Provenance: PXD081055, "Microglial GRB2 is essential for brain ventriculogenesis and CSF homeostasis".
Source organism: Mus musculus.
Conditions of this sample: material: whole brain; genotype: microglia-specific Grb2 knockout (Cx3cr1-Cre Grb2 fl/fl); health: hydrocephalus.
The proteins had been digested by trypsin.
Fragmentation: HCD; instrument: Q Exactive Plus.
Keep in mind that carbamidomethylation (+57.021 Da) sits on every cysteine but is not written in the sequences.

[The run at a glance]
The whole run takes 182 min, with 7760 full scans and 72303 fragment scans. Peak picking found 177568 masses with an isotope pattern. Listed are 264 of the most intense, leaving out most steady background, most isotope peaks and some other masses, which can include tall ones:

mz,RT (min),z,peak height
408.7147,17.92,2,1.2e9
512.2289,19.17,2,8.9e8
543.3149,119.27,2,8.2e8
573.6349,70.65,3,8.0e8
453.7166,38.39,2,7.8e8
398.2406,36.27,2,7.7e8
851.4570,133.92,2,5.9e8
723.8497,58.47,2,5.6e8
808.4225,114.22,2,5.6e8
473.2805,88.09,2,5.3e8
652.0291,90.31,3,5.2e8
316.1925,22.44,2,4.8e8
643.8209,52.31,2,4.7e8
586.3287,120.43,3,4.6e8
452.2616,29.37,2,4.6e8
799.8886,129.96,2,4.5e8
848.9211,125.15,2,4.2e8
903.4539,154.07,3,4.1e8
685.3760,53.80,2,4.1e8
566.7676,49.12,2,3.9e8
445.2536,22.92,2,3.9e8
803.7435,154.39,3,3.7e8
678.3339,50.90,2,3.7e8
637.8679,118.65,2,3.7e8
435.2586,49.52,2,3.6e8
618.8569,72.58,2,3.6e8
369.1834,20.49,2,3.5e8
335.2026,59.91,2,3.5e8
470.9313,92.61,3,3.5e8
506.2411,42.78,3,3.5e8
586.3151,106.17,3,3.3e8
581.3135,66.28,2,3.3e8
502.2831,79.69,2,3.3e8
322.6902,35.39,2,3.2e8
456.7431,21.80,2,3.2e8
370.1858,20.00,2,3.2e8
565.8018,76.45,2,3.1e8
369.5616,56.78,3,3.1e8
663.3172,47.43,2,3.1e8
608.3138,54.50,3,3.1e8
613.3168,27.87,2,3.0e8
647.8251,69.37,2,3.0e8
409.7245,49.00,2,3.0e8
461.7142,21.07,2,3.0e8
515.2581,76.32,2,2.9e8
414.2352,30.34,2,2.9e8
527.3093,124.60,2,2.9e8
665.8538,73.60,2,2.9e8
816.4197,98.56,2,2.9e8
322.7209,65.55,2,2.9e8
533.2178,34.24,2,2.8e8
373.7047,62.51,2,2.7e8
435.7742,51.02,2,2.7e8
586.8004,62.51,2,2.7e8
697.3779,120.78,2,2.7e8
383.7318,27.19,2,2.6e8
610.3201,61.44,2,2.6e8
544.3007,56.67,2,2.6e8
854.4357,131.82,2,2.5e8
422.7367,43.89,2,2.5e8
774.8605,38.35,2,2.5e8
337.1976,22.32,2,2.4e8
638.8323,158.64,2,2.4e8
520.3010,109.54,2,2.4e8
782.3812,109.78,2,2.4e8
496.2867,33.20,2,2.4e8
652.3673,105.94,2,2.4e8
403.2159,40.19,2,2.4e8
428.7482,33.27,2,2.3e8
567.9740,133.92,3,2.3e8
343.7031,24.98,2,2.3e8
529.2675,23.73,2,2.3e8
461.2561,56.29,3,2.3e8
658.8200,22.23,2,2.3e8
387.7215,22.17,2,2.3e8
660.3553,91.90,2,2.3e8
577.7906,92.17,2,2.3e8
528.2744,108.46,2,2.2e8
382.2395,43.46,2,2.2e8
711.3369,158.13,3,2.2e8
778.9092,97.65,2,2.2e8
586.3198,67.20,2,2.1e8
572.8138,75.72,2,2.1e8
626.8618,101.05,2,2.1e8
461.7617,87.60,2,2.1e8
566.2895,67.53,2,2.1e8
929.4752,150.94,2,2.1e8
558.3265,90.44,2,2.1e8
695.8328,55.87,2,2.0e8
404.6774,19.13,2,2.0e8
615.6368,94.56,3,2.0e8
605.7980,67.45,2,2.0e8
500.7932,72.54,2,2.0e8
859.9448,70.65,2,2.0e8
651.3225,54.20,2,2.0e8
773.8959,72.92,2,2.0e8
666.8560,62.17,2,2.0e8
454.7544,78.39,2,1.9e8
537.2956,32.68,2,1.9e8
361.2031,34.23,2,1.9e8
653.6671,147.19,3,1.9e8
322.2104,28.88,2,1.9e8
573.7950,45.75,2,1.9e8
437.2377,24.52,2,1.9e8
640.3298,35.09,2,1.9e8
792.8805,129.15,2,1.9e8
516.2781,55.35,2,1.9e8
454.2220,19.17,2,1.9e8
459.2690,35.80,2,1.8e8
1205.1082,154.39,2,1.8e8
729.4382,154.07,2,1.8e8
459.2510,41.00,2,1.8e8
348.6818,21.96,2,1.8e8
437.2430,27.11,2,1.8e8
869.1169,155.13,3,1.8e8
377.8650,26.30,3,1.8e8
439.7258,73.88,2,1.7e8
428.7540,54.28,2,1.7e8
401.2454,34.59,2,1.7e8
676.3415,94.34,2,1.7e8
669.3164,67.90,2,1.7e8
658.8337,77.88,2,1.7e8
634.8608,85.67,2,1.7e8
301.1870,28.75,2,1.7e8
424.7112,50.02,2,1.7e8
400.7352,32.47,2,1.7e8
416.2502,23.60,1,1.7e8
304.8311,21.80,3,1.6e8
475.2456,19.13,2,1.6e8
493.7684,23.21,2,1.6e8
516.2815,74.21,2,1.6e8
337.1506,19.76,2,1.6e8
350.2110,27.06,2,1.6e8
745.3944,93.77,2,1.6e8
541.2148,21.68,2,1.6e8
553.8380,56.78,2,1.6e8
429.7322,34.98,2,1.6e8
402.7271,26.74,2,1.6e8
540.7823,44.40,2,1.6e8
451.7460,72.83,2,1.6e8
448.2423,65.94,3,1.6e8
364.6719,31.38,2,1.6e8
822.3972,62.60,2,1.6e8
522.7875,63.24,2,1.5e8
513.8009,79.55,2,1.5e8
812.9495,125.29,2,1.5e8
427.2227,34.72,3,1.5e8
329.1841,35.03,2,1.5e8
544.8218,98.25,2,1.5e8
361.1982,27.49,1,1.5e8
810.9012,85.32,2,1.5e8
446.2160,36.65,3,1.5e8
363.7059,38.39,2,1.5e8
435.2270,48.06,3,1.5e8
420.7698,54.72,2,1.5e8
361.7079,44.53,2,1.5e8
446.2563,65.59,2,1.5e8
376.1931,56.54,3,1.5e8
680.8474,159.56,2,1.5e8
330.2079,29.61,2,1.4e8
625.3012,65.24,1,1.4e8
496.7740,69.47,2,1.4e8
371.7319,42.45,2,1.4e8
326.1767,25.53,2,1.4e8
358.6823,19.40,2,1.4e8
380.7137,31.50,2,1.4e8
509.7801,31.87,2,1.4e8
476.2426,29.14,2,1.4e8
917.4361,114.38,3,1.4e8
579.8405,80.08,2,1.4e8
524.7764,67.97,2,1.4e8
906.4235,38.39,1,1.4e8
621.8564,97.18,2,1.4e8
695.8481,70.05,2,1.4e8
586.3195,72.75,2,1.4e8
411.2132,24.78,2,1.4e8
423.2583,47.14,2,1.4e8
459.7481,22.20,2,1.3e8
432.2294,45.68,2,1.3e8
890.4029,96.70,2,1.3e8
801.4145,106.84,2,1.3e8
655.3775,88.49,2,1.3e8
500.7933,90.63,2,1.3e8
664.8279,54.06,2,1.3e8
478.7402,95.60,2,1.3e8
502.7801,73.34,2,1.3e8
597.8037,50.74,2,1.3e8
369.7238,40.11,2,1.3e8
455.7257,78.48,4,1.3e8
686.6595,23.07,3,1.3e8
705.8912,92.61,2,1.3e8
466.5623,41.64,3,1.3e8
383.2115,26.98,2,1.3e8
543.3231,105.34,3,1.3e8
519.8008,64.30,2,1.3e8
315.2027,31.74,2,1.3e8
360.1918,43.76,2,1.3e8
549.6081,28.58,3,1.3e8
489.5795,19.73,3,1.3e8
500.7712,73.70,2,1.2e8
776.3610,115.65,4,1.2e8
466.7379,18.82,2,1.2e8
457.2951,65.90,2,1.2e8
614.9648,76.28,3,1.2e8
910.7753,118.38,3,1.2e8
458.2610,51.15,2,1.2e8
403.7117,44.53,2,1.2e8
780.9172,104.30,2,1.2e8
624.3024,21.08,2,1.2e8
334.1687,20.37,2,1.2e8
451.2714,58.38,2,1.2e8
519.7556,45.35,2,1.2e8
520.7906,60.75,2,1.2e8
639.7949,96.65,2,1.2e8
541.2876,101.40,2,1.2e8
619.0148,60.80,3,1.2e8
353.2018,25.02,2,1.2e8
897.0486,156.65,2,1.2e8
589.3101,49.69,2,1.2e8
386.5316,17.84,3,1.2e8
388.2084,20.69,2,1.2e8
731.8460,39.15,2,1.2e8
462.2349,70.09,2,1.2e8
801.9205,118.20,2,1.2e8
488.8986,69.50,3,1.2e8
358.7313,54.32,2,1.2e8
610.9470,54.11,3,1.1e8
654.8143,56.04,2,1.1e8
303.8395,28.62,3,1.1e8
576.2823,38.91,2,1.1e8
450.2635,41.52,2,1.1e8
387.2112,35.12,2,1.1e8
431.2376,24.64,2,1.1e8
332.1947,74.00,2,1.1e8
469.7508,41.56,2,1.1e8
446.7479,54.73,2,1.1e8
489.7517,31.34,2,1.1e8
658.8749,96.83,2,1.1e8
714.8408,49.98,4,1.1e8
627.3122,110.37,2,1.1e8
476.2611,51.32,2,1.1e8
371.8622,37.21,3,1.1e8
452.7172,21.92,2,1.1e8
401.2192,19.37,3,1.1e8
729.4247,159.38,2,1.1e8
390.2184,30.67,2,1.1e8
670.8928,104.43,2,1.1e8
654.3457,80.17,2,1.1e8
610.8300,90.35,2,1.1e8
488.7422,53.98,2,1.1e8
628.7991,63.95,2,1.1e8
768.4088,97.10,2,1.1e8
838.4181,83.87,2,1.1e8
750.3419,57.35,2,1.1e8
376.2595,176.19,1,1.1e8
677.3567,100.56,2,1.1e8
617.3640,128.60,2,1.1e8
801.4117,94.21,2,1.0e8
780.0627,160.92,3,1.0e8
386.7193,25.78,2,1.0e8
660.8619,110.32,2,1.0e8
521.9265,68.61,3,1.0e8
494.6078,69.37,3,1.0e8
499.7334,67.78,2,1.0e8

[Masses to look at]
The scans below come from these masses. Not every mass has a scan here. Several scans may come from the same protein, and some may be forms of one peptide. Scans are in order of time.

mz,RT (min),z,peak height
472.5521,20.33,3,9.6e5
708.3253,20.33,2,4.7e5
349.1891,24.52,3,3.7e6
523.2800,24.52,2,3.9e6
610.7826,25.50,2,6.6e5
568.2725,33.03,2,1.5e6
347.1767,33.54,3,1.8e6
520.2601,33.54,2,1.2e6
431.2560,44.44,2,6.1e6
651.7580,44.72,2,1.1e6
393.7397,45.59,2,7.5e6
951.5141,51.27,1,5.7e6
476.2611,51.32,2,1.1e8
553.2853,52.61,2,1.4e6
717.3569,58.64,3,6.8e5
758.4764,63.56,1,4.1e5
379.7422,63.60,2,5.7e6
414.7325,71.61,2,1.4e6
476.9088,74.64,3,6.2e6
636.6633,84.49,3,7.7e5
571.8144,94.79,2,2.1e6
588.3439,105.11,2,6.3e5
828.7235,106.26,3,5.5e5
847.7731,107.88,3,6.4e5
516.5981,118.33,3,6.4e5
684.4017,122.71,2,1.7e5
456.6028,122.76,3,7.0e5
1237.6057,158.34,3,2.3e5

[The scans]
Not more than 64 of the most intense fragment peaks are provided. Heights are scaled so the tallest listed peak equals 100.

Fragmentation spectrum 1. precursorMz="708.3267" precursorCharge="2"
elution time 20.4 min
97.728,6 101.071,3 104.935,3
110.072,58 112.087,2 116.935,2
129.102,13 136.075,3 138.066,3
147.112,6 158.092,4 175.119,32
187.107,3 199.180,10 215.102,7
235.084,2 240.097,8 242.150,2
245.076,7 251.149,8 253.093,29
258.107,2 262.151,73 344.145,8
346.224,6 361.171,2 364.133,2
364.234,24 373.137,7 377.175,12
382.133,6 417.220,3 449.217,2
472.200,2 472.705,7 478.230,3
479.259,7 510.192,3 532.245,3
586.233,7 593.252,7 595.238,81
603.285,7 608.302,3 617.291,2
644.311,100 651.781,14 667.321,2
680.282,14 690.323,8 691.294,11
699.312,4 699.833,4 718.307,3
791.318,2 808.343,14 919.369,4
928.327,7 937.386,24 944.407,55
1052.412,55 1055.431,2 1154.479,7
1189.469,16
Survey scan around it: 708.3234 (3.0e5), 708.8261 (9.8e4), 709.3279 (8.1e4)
Best match: LLHDEQSTDDSR
Confidence: 99%
Competing matches: none
From: Girdin (Ccdc88a, Q5SNZ0)
Ion assignments:
- 175.12: y1 +R
- 262.15: y2 +S
- 377.18: y3 +D
- 593.25: y5 +TD
- 680.28: y6 +S
- 808.34: y7 +Q
- 937.39: y8 +E
- 1052.41: y9 +D
- 1189.47: y10 +H
- 595.24: y10(2+)
- 651.78: y11(2+) +L
- 364.23: b3 +LLH
- 479.26: b4 +D
- 608.30: b5 +E
- 158.09: y1-NH3
- 791.32: y7-NH3
- 919.37: y8-H2O
- 586.23: y10-H2O(2+)
- 346.22: b3-H2O
- 199.18: a2
- 699.31: precursor-H2O(2+)
- 240.10: internal-EQ-H2O
- 245.08: internal-DE
- 251.15: internal-LH
- 253.09: internal-HD
- 258.11: internal-EQ
- 373.14: internal-DEQ
- 382.13: internal-HDE
- 510.19: internal-HDEQ
- 101.07: imm Q
- 110.07: imm H
- 112.09: imm R-NH3

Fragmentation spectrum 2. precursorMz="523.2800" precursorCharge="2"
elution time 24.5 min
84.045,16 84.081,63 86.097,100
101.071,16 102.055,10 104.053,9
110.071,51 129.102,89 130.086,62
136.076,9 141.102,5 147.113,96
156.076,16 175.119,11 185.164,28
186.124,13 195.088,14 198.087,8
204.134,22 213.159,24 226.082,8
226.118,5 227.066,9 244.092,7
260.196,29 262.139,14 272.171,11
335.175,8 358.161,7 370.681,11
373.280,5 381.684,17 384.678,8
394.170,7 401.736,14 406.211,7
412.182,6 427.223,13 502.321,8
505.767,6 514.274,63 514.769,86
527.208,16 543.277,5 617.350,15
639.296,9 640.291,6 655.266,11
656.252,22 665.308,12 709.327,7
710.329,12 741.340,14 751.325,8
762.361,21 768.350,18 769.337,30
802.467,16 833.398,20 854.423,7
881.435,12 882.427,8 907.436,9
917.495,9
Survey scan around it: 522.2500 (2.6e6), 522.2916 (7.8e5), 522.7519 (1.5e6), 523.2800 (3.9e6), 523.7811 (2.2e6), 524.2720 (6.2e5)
Best match: QDGKDEIIK
Confidence: 99%
Competing matches: none
From: Cytoplasmic FMR1-interacting protein 2 (Cyfip2, Q5SQX6)
Ion assignments:
- 147.11: y1 +K
- 260.20: y2 +I
- 373.28: y3 +I
- 502.32: y4 +E
- 617.35: y5 +D
- 802.47: y7 +GK
- 401.74: y7(2+)
- 917.50: y8 +D
- 244.09: b2 +QD
- 129.10: y1-H2O
- 130.09: y1-NH3
- 226.08: b2-H2O
- 227.07: b2-NH3
- 412.18: b4-NH3
- 527.21: b5-NH3
- 655.27: b6-H2O
- 656.25: b6-NH3
- 768.35: b7-H2O
- 769.34: b7-NH3
- 384.68: b7-H2O(2+)
- 881.44: b8-H2O
- 882.43: b8-NH3
- 101.07: a1
- 514.27: precursor-H2O(2+)
- 514.77: precursor-NH3(2+)
- 186.12: internal-GK
- 358.16: internal-DEI
- 84.05: imm E-H2O
- 84.08: imm K-NH3
- 86.10: imm L/I
- 102.06: imm E

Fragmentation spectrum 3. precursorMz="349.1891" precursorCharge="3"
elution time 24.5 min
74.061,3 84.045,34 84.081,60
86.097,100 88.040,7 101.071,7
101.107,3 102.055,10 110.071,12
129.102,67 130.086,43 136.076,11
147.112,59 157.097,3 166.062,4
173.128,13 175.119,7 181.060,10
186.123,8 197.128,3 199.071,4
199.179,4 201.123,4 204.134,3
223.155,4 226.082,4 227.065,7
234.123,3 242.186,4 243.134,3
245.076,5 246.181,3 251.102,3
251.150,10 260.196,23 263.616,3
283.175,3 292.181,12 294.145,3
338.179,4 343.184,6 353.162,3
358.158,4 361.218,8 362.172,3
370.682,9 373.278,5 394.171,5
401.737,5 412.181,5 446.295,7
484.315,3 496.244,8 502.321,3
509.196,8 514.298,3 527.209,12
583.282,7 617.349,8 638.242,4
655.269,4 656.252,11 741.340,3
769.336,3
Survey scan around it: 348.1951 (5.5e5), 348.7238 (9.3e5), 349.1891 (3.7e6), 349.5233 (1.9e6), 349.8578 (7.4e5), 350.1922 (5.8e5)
Same neutral mass as scan 2, at another charge and at about the same time. Shared peaks include scan 2's y1, y2, y3, y4, y5 and y7(2+).
Best match: QDGKDEIIK
Confidence: 99%
Competing matches: none
From: Cytoplasmic FMR1-interacting protein 2 (Cyfip2, Q5SQX6)
Ion assignments:
- 147.11: y1 +K
- 74.06: y1(2+)
- 260.20: y2 +I
- 373.28: y3 +I
- 502.32: y4 +E
- 617.35: y5 +D
- 401.74: y7(2+) +GK
- 129.10: y1-H2O
- 130.09: y1-NH3
- 242.19: y2-H2O
- 484.32: y4-H2O
- 226.08: b2-H2O
- 227.07: b2-NH3
- 412.18: b4-NH3
- 527.21: b5-NH3
- 263.62: b5-H2O(2+)
- 655.27: b6-H2O
- 656.25: b6-NH3
- 769.34: b7-NH3
- 101.07: a1
- 343.18: precursor-H2O(3+)
- 186.12: internal-GK
- 243.13: internal-EI
- 245.08: internal-DE
- 358.16: internal-DEI
- 84.05: imm E-H2O
- 84.08: imm K-NH3
- 86.10: imm L/I
- 88.04: imm D
- 101.11: imm K
- 102.06: imm E

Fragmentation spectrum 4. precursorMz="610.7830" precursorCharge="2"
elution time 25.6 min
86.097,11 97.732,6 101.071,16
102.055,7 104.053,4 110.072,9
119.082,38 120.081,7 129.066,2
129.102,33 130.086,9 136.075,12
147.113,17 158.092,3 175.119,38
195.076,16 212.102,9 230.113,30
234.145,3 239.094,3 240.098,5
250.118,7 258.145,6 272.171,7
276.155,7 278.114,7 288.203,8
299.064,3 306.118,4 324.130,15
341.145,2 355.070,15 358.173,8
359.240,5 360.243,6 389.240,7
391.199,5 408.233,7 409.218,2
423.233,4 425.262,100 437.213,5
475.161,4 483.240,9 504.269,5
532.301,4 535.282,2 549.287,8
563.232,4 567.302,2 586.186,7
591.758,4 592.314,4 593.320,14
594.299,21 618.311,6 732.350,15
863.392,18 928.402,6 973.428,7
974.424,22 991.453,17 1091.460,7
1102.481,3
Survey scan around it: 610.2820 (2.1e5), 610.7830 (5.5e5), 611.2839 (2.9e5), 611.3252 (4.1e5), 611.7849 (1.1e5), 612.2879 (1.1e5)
Best match: TQQMNNDLEK
Confidence: 99%
Competing matches: none
From: Girdin (Ccdc88a, Q5SNZ0)
Ion assignments:
- 147.11: y1 +K
- 276.16: y2 +E
- 389.24: y3 +L
- 504.27: y4 +D
- 618.31: y5 +N
- 732.35: y6 +N
- 863.39: y7 +M
- 991.45: y8 +Q
- 230.11: b2 +TQ
- 358.17: b3 +Q
- 129.10: y1-H2O
- 130.09: y1-NH3
- 258.15: y2-H2O
- 973.43: y8-H2O
- 974.42: y8-NH3
- 1102.48: y9-NH3
- 212.10: b2-H2O
- 341.15: b3-NH3
- 475.16: internal-MNND
- 86.10: imm L/I
- 101.07: imm Q
- 102.06: imm E
- 104.05: imm M

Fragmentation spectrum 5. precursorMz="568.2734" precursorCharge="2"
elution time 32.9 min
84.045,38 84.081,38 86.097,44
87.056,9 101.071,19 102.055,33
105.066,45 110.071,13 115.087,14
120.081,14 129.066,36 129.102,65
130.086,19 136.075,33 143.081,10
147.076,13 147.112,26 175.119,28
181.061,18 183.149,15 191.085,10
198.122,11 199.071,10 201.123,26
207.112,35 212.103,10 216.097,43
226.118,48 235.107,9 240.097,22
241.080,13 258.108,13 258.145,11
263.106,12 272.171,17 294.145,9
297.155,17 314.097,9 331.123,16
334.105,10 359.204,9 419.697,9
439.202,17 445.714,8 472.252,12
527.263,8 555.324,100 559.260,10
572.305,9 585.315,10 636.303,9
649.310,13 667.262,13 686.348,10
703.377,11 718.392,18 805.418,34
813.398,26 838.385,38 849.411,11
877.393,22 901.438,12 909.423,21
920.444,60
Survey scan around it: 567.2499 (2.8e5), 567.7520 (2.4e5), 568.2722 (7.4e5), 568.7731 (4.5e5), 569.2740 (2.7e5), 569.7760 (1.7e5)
Best match: SQDSYPVSPR
Confidence: 99%
Competing matches: none
From: Ran-binding protein 9 (Ranbp9, P69566)
Ion assignments:
- 175.12: y1 +R
- 272.17: y2 +P
- 359.20: y3 +S
- 555.32: y5 +PV
- 718.39: y6 +Y
- 805.42: y7 +S
- 920.44: y8 +D
- 216.10: b2 +SQ
- 331.12: b3 +D
- 199.07: b2-NH3
- 314.10: b3-NH3
- 559.26: precursor-H2O(2+)
- 84.05: imm Q-NH3
- 101.07: imm Q
- 136.08: imm Y

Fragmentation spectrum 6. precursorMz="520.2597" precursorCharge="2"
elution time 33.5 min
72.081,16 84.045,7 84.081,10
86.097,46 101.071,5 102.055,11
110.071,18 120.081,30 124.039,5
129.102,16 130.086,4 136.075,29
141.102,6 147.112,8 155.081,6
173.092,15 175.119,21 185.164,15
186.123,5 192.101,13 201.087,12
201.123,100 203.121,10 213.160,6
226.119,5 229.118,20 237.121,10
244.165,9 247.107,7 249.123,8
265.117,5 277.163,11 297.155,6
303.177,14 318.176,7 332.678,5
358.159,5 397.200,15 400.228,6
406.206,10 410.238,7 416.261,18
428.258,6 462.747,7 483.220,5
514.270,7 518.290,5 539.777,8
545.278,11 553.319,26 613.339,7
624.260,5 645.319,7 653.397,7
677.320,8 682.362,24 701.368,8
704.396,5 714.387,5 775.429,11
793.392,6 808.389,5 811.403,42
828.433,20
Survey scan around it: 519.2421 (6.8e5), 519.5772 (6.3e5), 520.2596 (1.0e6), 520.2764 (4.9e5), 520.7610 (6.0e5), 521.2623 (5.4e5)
Best match: DIEEHLQR
Confidence: 99%
Competing matches: none
From: E3 ubiquitin-protein ligase CHIP (Stub1, Q9WUD1)
Ion assignments:
- 175.12: y1 +R
- 303.18: y2 +Q
- 416.26: y3 +L
- 553.32: y4 +H
- 277.16: y4(2+)
- 682.36: y5 +E
- 811.40: y6 +E
- 406.21: y6(2+)
- 462.75: y7(2+) +I
- 229.12: b2 +DI
- 358.16: b3 +E
- 624.26: b5 +EH
- 332.68: y5-H2O(2+)
- 793.39: y6-H2O
- 397.20: y6-H2O(2+)
- 201.12: a2
- 84.05: imm E-H2O
- 86.10: imm L/I
- 101.07: imm Q
- 102.06: imm E
- 110.07: imm H
Probably mixed in: LVNTVNPGAR, charge 2, m/z 520.80; its peaks: b2 213.16, y4 400.23, y5 514.27, y6 613.34, y7 714.39, y8 828.43

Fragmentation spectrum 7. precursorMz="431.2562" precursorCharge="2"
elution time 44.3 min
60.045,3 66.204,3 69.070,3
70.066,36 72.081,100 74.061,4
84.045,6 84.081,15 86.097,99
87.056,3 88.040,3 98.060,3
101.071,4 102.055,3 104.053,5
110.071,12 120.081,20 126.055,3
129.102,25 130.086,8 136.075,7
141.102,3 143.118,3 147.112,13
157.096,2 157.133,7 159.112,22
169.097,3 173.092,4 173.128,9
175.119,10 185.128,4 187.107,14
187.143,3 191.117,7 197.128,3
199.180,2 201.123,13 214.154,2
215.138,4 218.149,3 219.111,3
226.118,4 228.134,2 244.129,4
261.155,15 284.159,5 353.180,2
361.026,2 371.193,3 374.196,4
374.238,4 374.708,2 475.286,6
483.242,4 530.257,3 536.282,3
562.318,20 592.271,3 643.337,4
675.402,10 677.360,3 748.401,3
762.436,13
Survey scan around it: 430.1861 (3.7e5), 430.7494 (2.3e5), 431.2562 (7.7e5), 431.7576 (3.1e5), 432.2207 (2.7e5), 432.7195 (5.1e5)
Best match: VSISTLNK
Confidence: 99%
Competing matches: none
From: Neuronal growth regulator 1 (Negr1, Q80Z24)
Ion assignments:
- 147.11: y1 +K
- 261.16: y2 +N
- 374.24: y3 +L
- 475.29: y4 +T
- 562.32: y5 +S
- 675.40: y6 +I
- 762.44: y7 +S
- 187.11: b2 +VS
- 129.10: y1-H2O
- 130.09: y1-NH3
- 244.13: y2-NH3
- 169.10: b2-H2O
- 159.11: a2
- 173.13: internal-SI-CO
- 187.14: internal-TL-CO
- 197.13: internal-TL-H2O
- 201.12: internal-SI
- 215.14: internal-TL
- 228.13: internal-LN
- 60.05: imm S
- 72.08: imm V
- 74.06: imm T
- 84.08: imm K-NH3
- 86.10: imm L/I
- 87.06: imm N

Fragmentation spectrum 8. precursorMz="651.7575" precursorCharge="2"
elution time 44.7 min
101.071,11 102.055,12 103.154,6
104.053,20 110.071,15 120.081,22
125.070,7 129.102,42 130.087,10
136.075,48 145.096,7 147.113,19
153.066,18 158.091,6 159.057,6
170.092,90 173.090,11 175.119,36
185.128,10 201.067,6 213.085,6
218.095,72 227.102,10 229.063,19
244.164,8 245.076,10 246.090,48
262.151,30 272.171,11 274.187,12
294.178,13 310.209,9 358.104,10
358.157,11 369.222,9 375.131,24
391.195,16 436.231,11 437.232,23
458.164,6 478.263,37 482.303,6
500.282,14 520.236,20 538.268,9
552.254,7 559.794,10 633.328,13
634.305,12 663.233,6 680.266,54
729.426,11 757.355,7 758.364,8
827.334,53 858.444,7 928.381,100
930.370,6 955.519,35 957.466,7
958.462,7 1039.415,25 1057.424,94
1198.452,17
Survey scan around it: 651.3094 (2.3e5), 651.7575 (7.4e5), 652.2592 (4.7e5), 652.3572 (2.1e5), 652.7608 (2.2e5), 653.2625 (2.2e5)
Best match: NMETFCEESR
Confidence: 99%
Competing matches: none
From: Leucine--tRNA ligase, cytoplasmic (Lars1, Q8BMJ2)
Ion assignments:
- 175.12: y1 +R
- 262.15: y2 +S
- 391.20: y3 +E
- 520.24: y4 +E
- 680.27: y5 +C
- 827.33: y6 +F
- 928.38: y7 +T
- 1057.42: y8 +E
- 246.09: b2 +NM
- 375.13: b3 +E
- 158.09: y1-NH3
- 663.23: y5-NH3
- 1039.42: y8-H2O
- 229.06: b2-NH3
- 358.10: b3-NH3
- 218.10: a2
- 102.06: imm E
- 104.05: imm M
- 120.08: imm F

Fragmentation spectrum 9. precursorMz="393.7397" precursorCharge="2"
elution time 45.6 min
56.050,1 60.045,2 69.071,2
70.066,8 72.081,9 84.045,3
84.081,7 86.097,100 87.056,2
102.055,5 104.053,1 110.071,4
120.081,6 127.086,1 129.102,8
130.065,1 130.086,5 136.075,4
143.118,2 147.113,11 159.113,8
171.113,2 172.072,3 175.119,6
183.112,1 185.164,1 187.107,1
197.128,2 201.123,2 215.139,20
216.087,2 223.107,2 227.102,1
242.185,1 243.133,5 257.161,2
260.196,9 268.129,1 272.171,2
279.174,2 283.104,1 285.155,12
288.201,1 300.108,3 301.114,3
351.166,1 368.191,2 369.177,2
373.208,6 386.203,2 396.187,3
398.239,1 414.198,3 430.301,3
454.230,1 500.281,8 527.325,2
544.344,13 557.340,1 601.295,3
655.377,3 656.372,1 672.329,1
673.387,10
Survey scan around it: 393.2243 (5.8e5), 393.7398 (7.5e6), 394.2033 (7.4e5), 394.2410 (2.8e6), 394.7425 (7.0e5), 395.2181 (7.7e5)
Best match: LENGLIK
Confidence: 65%
Competing matches: IENGLLK - 30%
The I/L forms fit the peaks equally well.
From: CaM kinase-like vesicle-associated protein (Camkv, Q3UHL1) (or a close relative)
Ion assignments for the leading candidate:
- 147.11: y1 +K
- 260.20: y2 +I
- 430.30: y4 +GL
- 544.34: y5 +N
- 673.39: y6 +E
- 243.13: b2 +LE
- 414.20: b4 +NG
- 129.10: y1-H2O
- 130.09: y1-NH3
- 242.19: y2-H2O
- 655.38: y6-H2O
- 396.19: b4-H2O
- 215.14: a2
- 386.20: a4
- 143.12: internal-GL-CO
- 171.11: internal-GL
- 172.07: internal-NG
- 283.10: internal-ENG-H2O
- 285.16: internal-NGL
- 301.11: internal-ENG
- 398.24: internal-NGLI
- 84.05: imm E-H2O
- 84.08: imm K-NH3
- 86.10: imm L/I
- 87.06: imm N
- 102.06: imm E

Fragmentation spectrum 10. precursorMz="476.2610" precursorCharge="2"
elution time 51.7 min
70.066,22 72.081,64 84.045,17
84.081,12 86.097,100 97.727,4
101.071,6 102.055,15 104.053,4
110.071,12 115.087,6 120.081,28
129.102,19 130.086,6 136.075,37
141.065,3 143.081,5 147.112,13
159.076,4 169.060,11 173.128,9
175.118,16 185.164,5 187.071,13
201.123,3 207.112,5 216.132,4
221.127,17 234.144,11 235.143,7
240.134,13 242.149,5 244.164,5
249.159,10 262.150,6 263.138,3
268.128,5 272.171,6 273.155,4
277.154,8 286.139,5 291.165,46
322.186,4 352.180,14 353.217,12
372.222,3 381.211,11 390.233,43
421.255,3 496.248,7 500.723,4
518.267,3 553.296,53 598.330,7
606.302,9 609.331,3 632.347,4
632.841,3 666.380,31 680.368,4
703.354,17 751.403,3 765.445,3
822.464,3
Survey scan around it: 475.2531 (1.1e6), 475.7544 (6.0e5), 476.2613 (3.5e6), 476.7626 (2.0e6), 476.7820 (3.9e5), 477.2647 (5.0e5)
Best match: EGVLYVGSK
Confidence: 99%
Competing matches: none
From: Alpha-synuclein (Snca, O55042) (or a close relative)
Ion assignments:
- 147.11: y1 +K
- 234.14: y2 +S
- 291.17: y3 +G
- 390.23: y4 +V
- 553.30: y5 +Y
- 277.15: y5(2+)
- 666.38: y6 +L
- 765.45: y7 +V
- 822.46: y8 +G
- 187.07: b2 +EG
- 286.14: b3 +V
- 129.10: y1-H2O
- 130.09: y1-NH3
- 216.13: y2-H2O
- 273.16: y3-H2O
- 372.22: y4-H2O
- 169.06: b2-H2O
- 268.13: b3-H2O
- 381.21: b4-H2O
- 102.06: a1
- 159.08: a2
- 235.14: internal-YV-CO
- 263.14: internal-YV
- 72.08: imm V
- 84.05: imm E-H2O
- 84.08: imm K-NH3
- 86.10: imm L/I
- 136.08: imm Y

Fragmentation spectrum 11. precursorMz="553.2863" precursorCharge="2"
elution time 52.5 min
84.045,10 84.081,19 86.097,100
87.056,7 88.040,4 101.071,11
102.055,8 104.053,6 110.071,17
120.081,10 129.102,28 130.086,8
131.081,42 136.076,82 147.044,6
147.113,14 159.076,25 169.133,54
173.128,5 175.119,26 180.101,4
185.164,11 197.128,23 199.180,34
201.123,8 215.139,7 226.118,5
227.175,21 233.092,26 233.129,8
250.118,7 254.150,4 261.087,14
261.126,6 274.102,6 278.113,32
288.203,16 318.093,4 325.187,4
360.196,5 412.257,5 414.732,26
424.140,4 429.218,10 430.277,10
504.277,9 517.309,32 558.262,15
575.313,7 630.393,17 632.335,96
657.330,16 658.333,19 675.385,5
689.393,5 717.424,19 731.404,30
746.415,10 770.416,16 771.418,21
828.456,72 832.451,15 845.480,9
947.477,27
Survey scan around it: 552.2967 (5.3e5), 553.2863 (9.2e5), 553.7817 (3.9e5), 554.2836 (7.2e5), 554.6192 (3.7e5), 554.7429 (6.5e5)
Best match: YNPVGASELR
Confidence: 99%
Competing matches: none
From: AMP deaminase 3 (Ampd3, O08739) (or a close relative)
Ion assignments:
- 175.12: y1 +R
- 288.20: y2 +L
- 504.28: y4 +SE
- 575.31: y5 +A
- 632.34: y6 +G
- 731.40: y7 +V
- 828.46: y8 +P
- 414.73: y8(2+)
- 278.11: b2 +YN
- 261.09: b2-NH3
- 250.12: a2
- 131.08: internal-AS-CO
- 159.08: internal-AS
- 169.13: internal-PV-CO
- 197.13: internal-PV
- 254.15: internal-PVG
- 325.19: internal-PVGA
- 84.05: imm E-H2O
- 86.10: imm L/I
- 87.06: imm N
- 102.06: imm E
- 136.08: imm Y

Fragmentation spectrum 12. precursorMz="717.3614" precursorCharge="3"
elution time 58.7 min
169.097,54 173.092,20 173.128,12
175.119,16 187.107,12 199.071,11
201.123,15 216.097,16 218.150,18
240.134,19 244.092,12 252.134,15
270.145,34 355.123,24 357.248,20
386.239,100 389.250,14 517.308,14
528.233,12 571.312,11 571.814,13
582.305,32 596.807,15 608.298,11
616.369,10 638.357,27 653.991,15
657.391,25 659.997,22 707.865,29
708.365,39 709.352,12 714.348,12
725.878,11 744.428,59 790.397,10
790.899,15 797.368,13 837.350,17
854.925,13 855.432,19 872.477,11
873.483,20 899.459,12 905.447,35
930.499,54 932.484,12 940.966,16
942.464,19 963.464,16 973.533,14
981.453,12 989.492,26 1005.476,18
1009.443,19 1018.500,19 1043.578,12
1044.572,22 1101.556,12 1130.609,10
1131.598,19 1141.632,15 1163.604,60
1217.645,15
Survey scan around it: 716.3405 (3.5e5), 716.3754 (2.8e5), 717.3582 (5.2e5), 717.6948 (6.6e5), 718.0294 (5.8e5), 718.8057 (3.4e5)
Best match: ATPATEESTVPATQSSALPAAK with a sodium ion in place of a proton (+21.982 Da) (unlocalised)
Confidence: 90%
Competing matches: none
From: CaM kinase-like vesicle-associated protein (Camkv, Q3UHL1)
Ion assignments:
- 218.15: y2 +AK
- 386.24: y4 +PA
- 657.39: y7 +SAL
- 744.43: y8 +S
- 872.48: y9 +Q
- 973.53: y10 +T
- 1044.57: y11 +A
- 1141.63: y12 +P
- 571.31: y12(2+)
- 790.40: y16(2+)
- 854.93: y17(2+) +E
- 905.45: y18(2+) +T
- 940.97: y19(2+) +A
- 989.49: y20(2+) +P
- 660.00: y20(3+)
- 173.09: b2 +AT
- 270.15: b3 +P
- 1009.44: b10
- 201.12: y2-NH3
- 252.13: b3-H2O
- 981.45: a10
- 240.13: internal-PAA
- 571.81: y12(2+) 13C
- 790.90: y16(2+) 13C
- 855.43: y17(2+) 13C

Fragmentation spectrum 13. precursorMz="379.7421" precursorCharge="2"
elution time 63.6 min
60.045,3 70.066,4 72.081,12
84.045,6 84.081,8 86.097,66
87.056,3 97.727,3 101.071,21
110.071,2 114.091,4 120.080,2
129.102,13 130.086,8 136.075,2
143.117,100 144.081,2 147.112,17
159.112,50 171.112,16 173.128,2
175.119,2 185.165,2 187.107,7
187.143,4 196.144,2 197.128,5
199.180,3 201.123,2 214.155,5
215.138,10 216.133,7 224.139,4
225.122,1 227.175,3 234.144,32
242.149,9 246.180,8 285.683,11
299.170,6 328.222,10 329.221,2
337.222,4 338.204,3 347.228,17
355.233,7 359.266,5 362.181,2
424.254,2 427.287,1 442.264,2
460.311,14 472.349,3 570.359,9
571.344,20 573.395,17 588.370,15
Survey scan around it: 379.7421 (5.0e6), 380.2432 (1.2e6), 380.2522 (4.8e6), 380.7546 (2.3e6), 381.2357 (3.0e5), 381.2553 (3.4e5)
Best match: GLQLLSK
Confidence: 99%
Competing matches: none
From: Cytoplasmic FMR1-interacting protein 2 (Cyfip2, Q5SQX6)
Ion assignments:
- 147.11: y1 +K
- 234.14: y2 +S
- 347.23: y3 +L
- 460.31: y4 +L
- 588.37: y5 +Q
- 171.11: b2 +GL
- 299.17: b3 +Q
- 129.10: y1-H2O
- 130.09: y1-NH3
- 216.13: y2-H2O
- 329.22: y3-H2O
- 570.36: y5-H2O
- 571.34: y5-NH3
- 285.68: y5-H2O(2+)
- 143.12: a2
- 173.13: internal-LS-CO
- 199.18: internal-LL-CO
- 201.12: internal-LS
- 214.16: internal-LQ-CO
- 227.18: internal-LL
- 242.15: internal-LQ
- 355.23: internal-LQL
- 442.26: internal-QLLS
- 60.05: imm S
- 84.05: imm Q-NH3
- 84.08: imm K-NH3
- 86.10: imm L/I
- 101.07: imm Q

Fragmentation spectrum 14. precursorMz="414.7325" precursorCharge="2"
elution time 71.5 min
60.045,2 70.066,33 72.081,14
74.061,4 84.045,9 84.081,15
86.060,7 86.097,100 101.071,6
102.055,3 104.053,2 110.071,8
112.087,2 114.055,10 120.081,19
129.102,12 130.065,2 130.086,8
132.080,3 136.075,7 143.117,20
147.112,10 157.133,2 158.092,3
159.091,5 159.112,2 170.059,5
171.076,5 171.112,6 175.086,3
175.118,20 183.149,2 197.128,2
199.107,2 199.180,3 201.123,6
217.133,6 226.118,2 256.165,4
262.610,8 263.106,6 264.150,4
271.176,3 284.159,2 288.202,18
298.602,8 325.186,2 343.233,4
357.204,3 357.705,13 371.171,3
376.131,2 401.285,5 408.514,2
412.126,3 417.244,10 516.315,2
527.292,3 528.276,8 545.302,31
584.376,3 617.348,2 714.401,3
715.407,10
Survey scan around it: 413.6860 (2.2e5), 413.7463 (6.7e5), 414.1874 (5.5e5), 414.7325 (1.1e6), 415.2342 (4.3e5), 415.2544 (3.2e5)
Best match: SPVQELR
Confidence: 90%
Competing matches: none
From: WD repeat-containing protein 44 (Wdr44, Q6NVE8)
Ion assignments:
- 175.12: y1 +R
- 288.20: y2 +L
- 417.24: y3 +E
- 545.30: y4 +Q
- 284.16: b3 +SPV
- 158.09: y1-NH3
- 271.18: y2-NH3
- 527.29: y4-H2O
- 528.28: y4-NH3
- 264.15: y4-H2O(2+)
- 60.05: a1
- 256.17: a3
- 197.13: internal-PV
- 325.19: internal-PVQ
- 70.07: imm P
- 72.08: imm V
- 84.05: imm E-H2O
- 86.10: imm L/I
- 101.07: imm Q
- 102.06: imm E
- 112.09: imm R-NH3

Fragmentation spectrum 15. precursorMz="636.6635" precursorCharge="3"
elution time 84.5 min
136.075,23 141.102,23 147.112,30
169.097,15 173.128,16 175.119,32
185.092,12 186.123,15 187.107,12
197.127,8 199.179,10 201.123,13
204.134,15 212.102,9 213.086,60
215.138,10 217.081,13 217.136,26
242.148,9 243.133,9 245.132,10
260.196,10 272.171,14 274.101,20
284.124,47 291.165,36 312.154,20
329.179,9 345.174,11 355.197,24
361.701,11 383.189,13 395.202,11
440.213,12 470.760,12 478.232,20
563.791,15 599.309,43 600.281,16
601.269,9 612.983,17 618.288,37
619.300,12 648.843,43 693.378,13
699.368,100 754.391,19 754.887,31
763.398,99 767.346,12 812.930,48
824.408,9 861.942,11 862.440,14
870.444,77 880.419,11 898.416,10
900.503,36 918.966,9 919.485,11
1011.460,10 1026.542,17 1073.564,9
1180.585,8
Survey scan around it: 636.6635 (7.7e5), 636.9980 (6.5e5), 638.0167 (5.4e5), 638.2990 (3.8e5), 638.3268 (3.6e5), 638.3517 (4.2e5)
Best match: APDVQTVAGEVMGPQRPR
Confidence: 99%
Competing matches: none
From: WD repeat-containing protein 44 (Wdr44, Q6NVE8)
Ion assignments:
- 175.12: y1 +R
- 272.17: y2 +P
- 470.76: y8(2+)
- 563.79: y10(2+) +GE
- 599.31: y11(2+) +A
- 648.84: y12(2+) +V
- 699.37: y13(2+) +T
- 763.40: y14(2+) +Q
- 812.93: y15(2+) +V
- 870.44: y16(2+) +D
- 918.97: y17(2+) +P
- 612.98: y17(3+)
- 169.10: b2 +AP
- 284.12: b3 +D
- 383.19: b4 +V
- 693.38: y6-NH3
- 754.39: y14-H2O(2+)
- 754.89: y14-NH3(2+)
- 141.10: a2
- 355.20: a4
- 173.13: internal-TV-CO
- 185.09: internal-PD-CO
- 201.12: internal-TV
- 213.09: internal-PD
- 312.15: internal-PDV
- 329.18: internal-VQT
- 440.21: internal-PDVQ

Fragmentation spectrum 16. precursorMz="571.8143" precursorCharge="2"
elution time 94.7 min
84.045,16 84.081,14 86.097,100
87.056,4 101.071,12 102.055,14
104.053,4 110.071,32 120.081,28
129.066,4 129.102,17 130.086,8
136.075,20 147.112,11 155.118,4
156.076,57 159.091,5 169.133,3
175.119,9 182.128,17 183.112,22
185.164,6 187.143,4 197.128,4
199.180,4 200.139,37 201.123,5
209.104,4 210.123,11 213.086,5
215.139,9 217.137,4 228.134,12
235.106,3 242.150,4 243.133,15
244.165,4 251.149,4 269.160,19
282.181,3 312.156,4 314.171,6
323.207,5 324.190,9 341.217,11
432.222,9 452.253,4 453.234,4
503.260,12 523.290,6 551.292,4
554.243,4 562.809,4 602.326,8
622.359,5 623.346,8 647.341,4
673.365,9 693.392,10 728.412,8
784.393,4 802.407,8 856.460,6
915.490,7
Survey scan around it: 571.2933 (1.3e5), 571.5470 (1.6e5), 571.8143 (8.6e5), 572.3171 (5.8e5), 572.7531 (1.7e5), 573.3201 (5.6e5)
Best match: QVLEAVAYLH
Confidence: 99%
Competing matches: none
From: CaM kinase-like vesicle-associated protein (Camkv, Q3UHL1)
Ion assignments:
- 156.08: y1 +H
- 269.16: y2 +L
- 432.22: y3 +Y
- 503.26: y4 +A
- 602.33: y5 +V
- 673.37: y6 +A
- 802.41: y7 +E
- 915.49: y8 +L
- 228.13: b2 +QV
- 341.22: b3 +L
- 251.15: y2-H2O
- 784.39: y7-H2O
- 210.12: b2-H2O
- 323.21: b3-H2O
- 324.19: b3-NH3
- 452.25: b4-H2O
- 453.23: b4-NH3
- 523.29: b5-H2O
- 622.36: b6-H2O
- 693.39: b7-H2O
- 856.46: b8-H2O
- 101.07: a1
- 200.14: a2
- 562.81: precursor-H2O(2+)
- 215.14: internal-LE-CO
- 235.11: internal-AY
- 242.15: internal-AVA
- 243.13: internal-LE
- 314.17: internal-LEA
- 84.05: imm E-H2O
- 86.10: imm L/I
- 102.06: imm E
- 110.07: imm H
- 136.08: imm Y

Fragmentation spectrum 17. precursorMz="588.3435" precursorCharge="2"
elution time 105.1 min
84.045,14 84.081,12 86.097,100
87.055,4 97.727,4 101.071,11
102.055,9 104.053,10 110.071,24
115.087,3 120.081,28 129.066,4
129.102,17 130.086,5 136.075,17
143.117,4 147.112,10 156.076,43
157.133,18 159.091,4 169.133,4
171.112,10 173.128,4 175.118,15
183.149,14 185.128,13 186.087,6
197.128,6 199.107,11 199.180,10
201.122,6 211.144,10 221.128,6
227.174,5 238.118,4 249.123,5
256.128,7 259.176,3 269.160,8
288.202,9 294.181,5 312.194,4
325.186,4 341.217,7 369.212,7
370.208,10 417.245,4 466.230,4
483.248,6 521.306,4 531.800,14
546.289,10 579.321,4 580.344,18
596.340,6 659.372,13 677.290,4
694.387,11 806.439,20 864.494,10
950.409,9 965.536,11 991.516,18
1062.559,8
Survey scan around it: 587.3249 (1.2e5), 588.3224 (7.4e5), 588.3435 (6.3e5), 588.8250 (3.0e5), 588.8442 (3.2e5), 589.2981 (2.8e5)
Best match: LPTGINPLTLH
Confidence: 99%
Competing matches: none
From: WD repeat-containing protein 44 (Wdr44, Q6NVE8)
Ion assignments:
- 156.08: y1 +H
- 269.16: y2 +L
- 370.21: y3 +T
- 580.34: y5 +PL
- 694.39: y6 +N
- 864.49: y8 +GI
- 965.54: y9 +T
- 531.80: y10(2+) +P
- 211.14: b2 +LP
- 312.19: b3 +T
- 369.21: b4 +G
- 596.34: b6 +IN
- 294.18: b3-H2O
- 183.15: a2
- 341.22: a4
- 143.12: internal-GI-CO
- 171.11: internal-GI
- 199.11: internal-PT
- 238.12: internal-PTG-H2O
- 256.13: internal-PTG
- 325.19: internal-INP
- 86.10: imm L/I
- 87.06: imm N
- 110.07: imm H

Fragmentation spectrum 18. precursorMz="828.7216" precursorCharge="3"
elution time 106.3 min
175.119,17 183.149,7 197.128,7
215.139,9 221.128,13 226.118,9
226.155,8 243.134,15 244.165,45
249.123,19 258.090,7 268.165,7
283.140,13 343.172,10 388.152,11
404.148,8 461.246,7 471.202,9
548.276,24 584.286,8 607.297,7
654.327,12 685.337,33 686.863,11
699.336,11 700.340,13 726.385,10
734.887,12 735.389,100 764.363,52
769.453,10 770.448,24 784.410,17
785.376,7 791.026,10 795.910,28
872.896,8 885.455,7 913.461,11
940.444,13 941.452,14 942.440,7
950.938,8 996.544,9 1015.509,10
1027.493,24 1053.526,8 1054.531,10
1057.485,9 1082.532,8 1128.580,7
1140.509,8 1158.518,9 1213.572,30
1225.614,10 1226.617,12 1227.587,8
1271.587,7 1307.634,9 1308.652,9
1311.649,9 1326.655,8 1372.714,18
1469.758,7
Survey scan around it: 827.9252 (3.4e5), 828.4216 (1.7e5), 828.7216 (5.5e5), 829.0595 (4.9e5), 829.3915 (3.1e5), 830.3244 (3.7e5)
Best match: LPCGGVGVDSDTIWNEVHSSGAAR
Confidence: 99%
Competing matches: none
From: Histone deacetylase 4 (Hdac4, Q6NZM9)
Ion assignments:
- 175.12: y1 +R
- 461.25: y5
- 548.28: y6 +S
- 685.34: y7 +H
- 343.17: y7(2+)
- 784.41: y8 +V
- 913.46: y9 +E
- 1027.49: y10 +N
- 1213.57: y11 +W
- 607.30: y11(2+)
- 1326.66: y12 +I
- 872.90: y16(2+)
- 950.94: y18(2+) +GV
- 1057.49: y21(2+) +GGV
- 791.03: y23(3+) +PC
- 584.29: b6
- 942.44: b10
- 1158.52: b12 +DT
- 1271.59: b13 +I
- 1308.65: y12-H2O
- 1140.51: b12-H2O
- 183.15: a2
- 471.20: internal-PCGGV

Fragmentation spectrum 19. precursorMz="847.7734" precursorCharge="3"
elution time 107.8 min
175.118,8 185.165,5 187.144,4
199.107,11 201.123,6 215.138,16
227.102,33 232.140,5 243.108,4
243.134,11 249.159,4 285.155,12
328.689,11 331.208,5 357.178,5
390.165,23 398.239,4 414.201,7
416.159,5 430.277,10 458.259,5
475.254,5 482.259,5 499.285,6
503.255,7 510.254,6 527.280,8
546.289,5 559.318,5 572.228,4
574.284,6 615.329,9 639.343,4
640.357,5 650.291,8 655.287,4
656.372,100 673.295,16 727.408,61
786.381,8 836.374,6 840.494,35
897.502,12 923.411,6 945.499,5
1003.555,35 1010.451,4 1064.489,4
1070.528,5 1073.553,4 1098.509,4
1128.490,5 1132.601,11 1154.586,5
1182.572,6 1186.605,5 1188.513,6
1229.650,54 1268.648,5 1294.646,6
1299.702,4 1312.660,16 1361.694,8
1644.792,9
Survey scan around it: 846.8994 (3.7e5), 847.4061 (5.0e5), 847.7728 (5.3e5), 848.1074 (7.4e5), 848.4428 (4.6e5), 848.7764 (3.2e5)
Best match: LENGLIKEPCGTPEYLAPEVVGR
Confidence: 99%
Competing matches: none
From: CaM kinase-like vesicle-associated protein (Camkv, Q3UHL1)
Ion assignments:
- 175.12: y1 +R
- 232.14: y2 +G
- 331.21: y3 +V
- 430.28: y4 +V
- 559.32: y5 +E
- 656.37: y6 +P
- 328.69: y6(2+)
- 727.41: y7 +A
- 840.49: y8 +L
- 1003.56: y9 +Y
- 1132.60: y10 +E
- 1229.65: y11 +P
- 615.33: y11(2+)
- 1644.79: y15
- 243.13: b2 +LE
- 357.18: b3 +N
- 414.20: b4 +G
- 527.28: b5 +L
- 897.50: b8 +IKE
- 1154.59: b10 +PC
- 1312.66: b12 +GT
- 639.34: y6-NH3
- 510.25: b5-NH3
- 1294.65: b12-H2O
- 215.14: a2
- 499.29: a5
- 199.11: internal-TP
- 227.10: internal-EP
- 285.16: internal-NGL
- 390.17: internal-PEY
- 398.24: internal-NGLI
- 416.16: internal-PCGT
- 482.26: internal-PEVVG
- 574.28: internal-PEYLA

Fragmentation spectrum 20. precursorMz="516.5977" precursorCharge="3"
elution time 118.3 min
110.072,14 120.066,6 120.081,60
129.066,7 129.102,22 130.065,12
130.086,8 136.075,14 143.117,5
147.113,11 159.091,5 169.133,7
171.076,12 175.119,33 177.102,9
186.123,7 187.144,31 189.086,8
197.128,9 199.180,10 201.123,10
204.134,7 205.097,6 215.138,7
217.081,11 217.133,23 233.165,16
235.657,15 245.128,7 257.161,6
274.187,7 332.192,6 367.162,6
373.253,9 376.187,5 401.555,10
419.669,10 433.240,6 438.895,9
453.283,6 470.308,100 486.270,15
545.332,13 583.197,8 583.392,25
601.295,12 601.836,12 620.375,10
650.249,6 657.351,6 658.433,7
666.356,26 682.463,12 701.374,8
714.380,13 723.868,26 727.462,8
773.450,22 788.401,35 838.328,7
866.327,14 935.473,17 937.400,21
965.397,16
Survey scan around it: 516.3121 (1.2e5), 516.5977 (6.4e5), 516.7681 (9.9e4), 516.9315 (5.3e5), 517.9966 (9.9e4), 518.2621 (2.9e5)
Best match: TDESQPWVLPVVR, carrying a sodium ion in place of a proton (+21.982 Da) at an undetermined site
Confidence: 90%
Competing matches: none
From: Aspartate aminotransferase, cytoplasmic (Got1, P05201)
Ion assignments:
- 175.12: y1 +R
- 274.19: y2 +V
- 373.25: y3 +V
- 470.31: y4 +P
- 235.66: y4(2+)
- 583.39: y5 +L
- 682.46: y6 +V
- 666.36: y11(2+)
- 723.87: y12(2+) +D
- 217.08: b2 +TD
- 583.20: b5 +E(+21.98)SQ
- 866.33: b7 +PW
- 965.40: b8 +V
- 257.16: y2-NH3
- 453.28: y4-NH3
- 657.35: y11-H2O(2+)
- 189.09: a2
- 838.33: a7
- 937.40: a8
- 159.09: imm W

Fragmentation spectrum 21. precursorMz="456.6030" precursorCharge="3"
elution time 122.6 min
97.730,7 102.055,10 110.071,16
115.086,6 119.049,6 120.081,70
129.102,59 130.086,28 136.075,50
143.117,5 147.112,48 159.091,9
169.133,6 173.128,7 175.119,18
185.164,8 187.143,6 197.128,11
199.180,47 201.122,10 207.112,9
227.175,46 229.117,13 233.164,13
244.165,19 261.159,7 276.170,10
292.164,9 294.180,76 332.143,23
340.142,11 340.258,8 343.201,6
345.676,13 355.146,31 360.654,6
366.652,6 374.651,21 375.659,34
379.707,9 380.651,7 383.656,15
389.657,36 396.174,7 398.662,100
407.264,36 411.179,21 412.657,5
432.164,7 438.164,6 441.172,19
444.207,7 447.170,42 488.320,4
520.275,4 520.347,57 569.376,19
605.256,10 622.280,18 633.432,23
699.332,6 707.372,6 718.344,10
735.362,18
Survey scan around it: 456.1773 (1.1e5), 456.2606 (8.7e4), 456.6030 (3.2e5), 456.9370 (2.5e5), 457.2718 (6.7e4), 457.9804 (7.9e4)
Best match: YKDTNLLILFK
Confidence: 99%
Competing matches: none
From: Lupus La protein homolog (Ssb, P32067)
Ion assignments:
- 147.11: y1 +K
- 294.18: y2 +F
- 407.26: y3 +L
- 520.35: y4 +I
- 633.43: y5 +L
- 292.16: b2 +YK
- 622.28: b5 +DTN
- 735.36: b6 +L
- 129.10: y1-H2O
- 130.09: y1-NH3
- 276.17: y2-H2O
- 605.26: b5-NH3
- 718.34: b6-NH3
- 707.37: a6
- 340.26: internal-LLI
- 444.21: internal-DTNL
- 120.08: imm F
- 136.08: imm Y

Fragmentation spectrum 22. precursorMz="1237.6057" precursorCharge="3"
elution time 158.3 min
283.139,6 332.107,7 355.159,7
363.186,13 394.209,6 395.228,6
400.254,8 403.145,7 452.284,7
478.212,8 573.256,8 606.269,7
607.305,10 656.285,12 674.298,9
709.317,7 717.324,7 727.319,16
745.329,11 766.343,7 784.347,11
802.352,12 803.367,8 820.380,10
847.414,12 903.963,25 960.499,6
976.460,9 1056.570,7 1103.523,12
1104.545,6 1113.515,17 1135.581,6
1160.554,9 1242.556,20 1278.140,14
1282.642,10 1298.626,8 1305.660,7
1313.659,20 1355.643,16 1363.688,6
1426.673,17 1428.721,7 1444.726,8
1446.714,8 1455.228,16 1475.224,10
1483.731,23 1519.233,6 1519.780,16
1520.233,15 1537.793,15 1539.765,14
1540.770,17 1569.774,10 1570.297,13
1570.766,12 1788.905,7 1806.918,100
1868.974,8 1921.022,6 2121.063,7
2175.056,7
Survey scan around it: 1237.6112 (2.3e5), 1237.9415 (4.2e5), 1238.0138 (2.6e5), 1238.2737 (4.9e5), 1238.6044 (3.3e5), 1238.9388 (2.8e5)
Best match: GLSDEATAGPSVAGTEFSNIPGLLAIEHELQQDSEK
Confidence: 99%
Competing matches: none
From: WD repeat-containing protein 44 (Wdr44, Q6NVE8)
Ion assignments:
- 363.19: y3 +SEK
- 478.21: y4 +D
- 606.27: y5 +Q
- 847.41: y7 +LQ
- 976.46: y8 +E
- 1113.52: y9 +H
- 1242.56: y10 +E
- 1355.64: y11 +I
- 1426.67: y12 +A
- 1539.77: y13 +L
- 1806.92: y16 +PGL
- 903.96: y16(2+)
- 960.50: y17(2+) +I
- 2121.06: y19 +SN
- 1278.14: y23(2+)
- 1313.66: y24(2+) +A
- 1455.23: y27(2+) +PSV
- 1483.73: y28(2+) +G
- 1519.23: y29(2+) +A
- 1569.77: y30(2+) +T
- 573.26: b6
- 674.30: b7 +T
- 745.33: b8 +A
- 802.35: b9 +G
- 1788.91: y16-H2O
- 1446.71: y27-NH3(2+)
- 1475.22: y28-NH3(2+)
- 355.16: b4-H2O
- 656.29: b7-H2O
- 727.32: b8-H2O
- 784.35: b9-H2O
- 332.11: internal-SDE
- 403.15: internal-SDEA
- 452.28: internal-PGLLA
- 1540.77: y13 13C

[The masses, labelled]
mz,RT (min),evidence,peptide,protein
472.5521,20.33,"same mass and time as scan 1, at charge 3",LLHDEQSTDDSR,Ccdc88a
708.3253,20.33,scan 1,LLHDEQSTDDSR,Ccdc88a
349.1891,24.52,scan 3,QDGKDEIIK,Cyfip2
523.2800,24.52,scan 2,QDGKDEIIK,Cyfip2
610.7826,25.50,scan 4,TQQMNNDLEK,Ccdc88a
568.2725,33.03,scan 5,SQDSYPVSPR,Ranbp9
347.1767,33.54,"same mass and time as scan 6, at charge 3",DIEEHLQR,Stub1
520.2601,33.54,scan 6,DIEEHLQR,Stub1
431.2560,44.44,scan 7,VSISTLNK,Negr1
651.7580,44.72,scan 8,NMETFCEESR,Lars1
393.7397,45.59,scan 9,LENGLIK (I or L uncertain),Camkv (or a close relative)
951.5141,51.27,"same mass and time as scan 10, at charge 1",EGVLYVGSK,Snca (or a close relative)
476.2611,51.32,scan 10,EGVLYVGSK,Snca (or a close relative)
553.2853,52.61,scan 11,YNPVGASELR,Ampd3 (or a close relative)
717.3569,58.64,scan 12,ATPATEESTVPATQSSALPAAK with a sodium ion in place of a proton (+21.982 Da) (unlocalised),Camkv
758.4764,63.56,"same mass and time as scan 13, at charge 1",GLQLLSK,Cyfip2
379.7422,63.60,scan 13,GLQLLSK,Cyfip2
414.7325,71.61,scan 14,SPVQELR,Wdr44
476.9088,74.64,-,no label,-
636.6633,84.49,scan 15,APDVQTVAGEVMGPQRPR,Wdr44
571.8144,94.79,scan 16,QVLEAVAYLH,Camkv
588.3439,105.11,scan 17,LPTGINPLTLH,Wdr44
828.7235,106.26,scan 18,LPCGGVGVDSDTIWNEVHSSGAAR,Hdac4
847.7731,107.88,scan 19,LENGLIKEPCGTPEYLAPEVVGR,Camkv
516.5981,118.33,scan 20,"TDESQPWVLPVVR, carrying a sodium ion in place of a proton (+21.982 Da) at an undetermined site",Got1
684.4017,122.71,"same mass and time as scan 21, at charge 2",YKDTNLLILFK,Ssb
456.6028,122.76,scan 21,YKDTNLLILFK,Ssb
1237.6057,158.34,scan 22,GLSDEATAGPSVAGTEFSNIPGLLAIEHELQQDSEK,Wdr44

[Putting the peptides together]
- Scans 1 and 4: 2 peptides of Girdin (Ccdc88a, Q5SNZ0). These scans cover residues 918-927 and 942-953 of its 1873 residues.
- Scans 2, 3 and 13: 2 peptides of Cytoplasmic FMR1-interacting protein 2 (Cyfip2, Q5SQX6). These scans cover residues 396-402 and 1188-1196 of its 1253 residues.
- Scans 9, 12, 16 and 19: 4 peptides of CaM kinase-like vesicle-associated protein (Camkv, Q3UHL1). These scans cover residues 128-137, 172-194 and 445-466 of its 512 residues. 1 of the peptides could also come from a close relative.
- Scans 14, 15, 17 and 22: 4 peptides of WD repeat-containing protein 44 (Wdr44, Q6NVE8). These scans cover residues 50-56, 88-123, 326-343 and 379-389 of its 915 residues.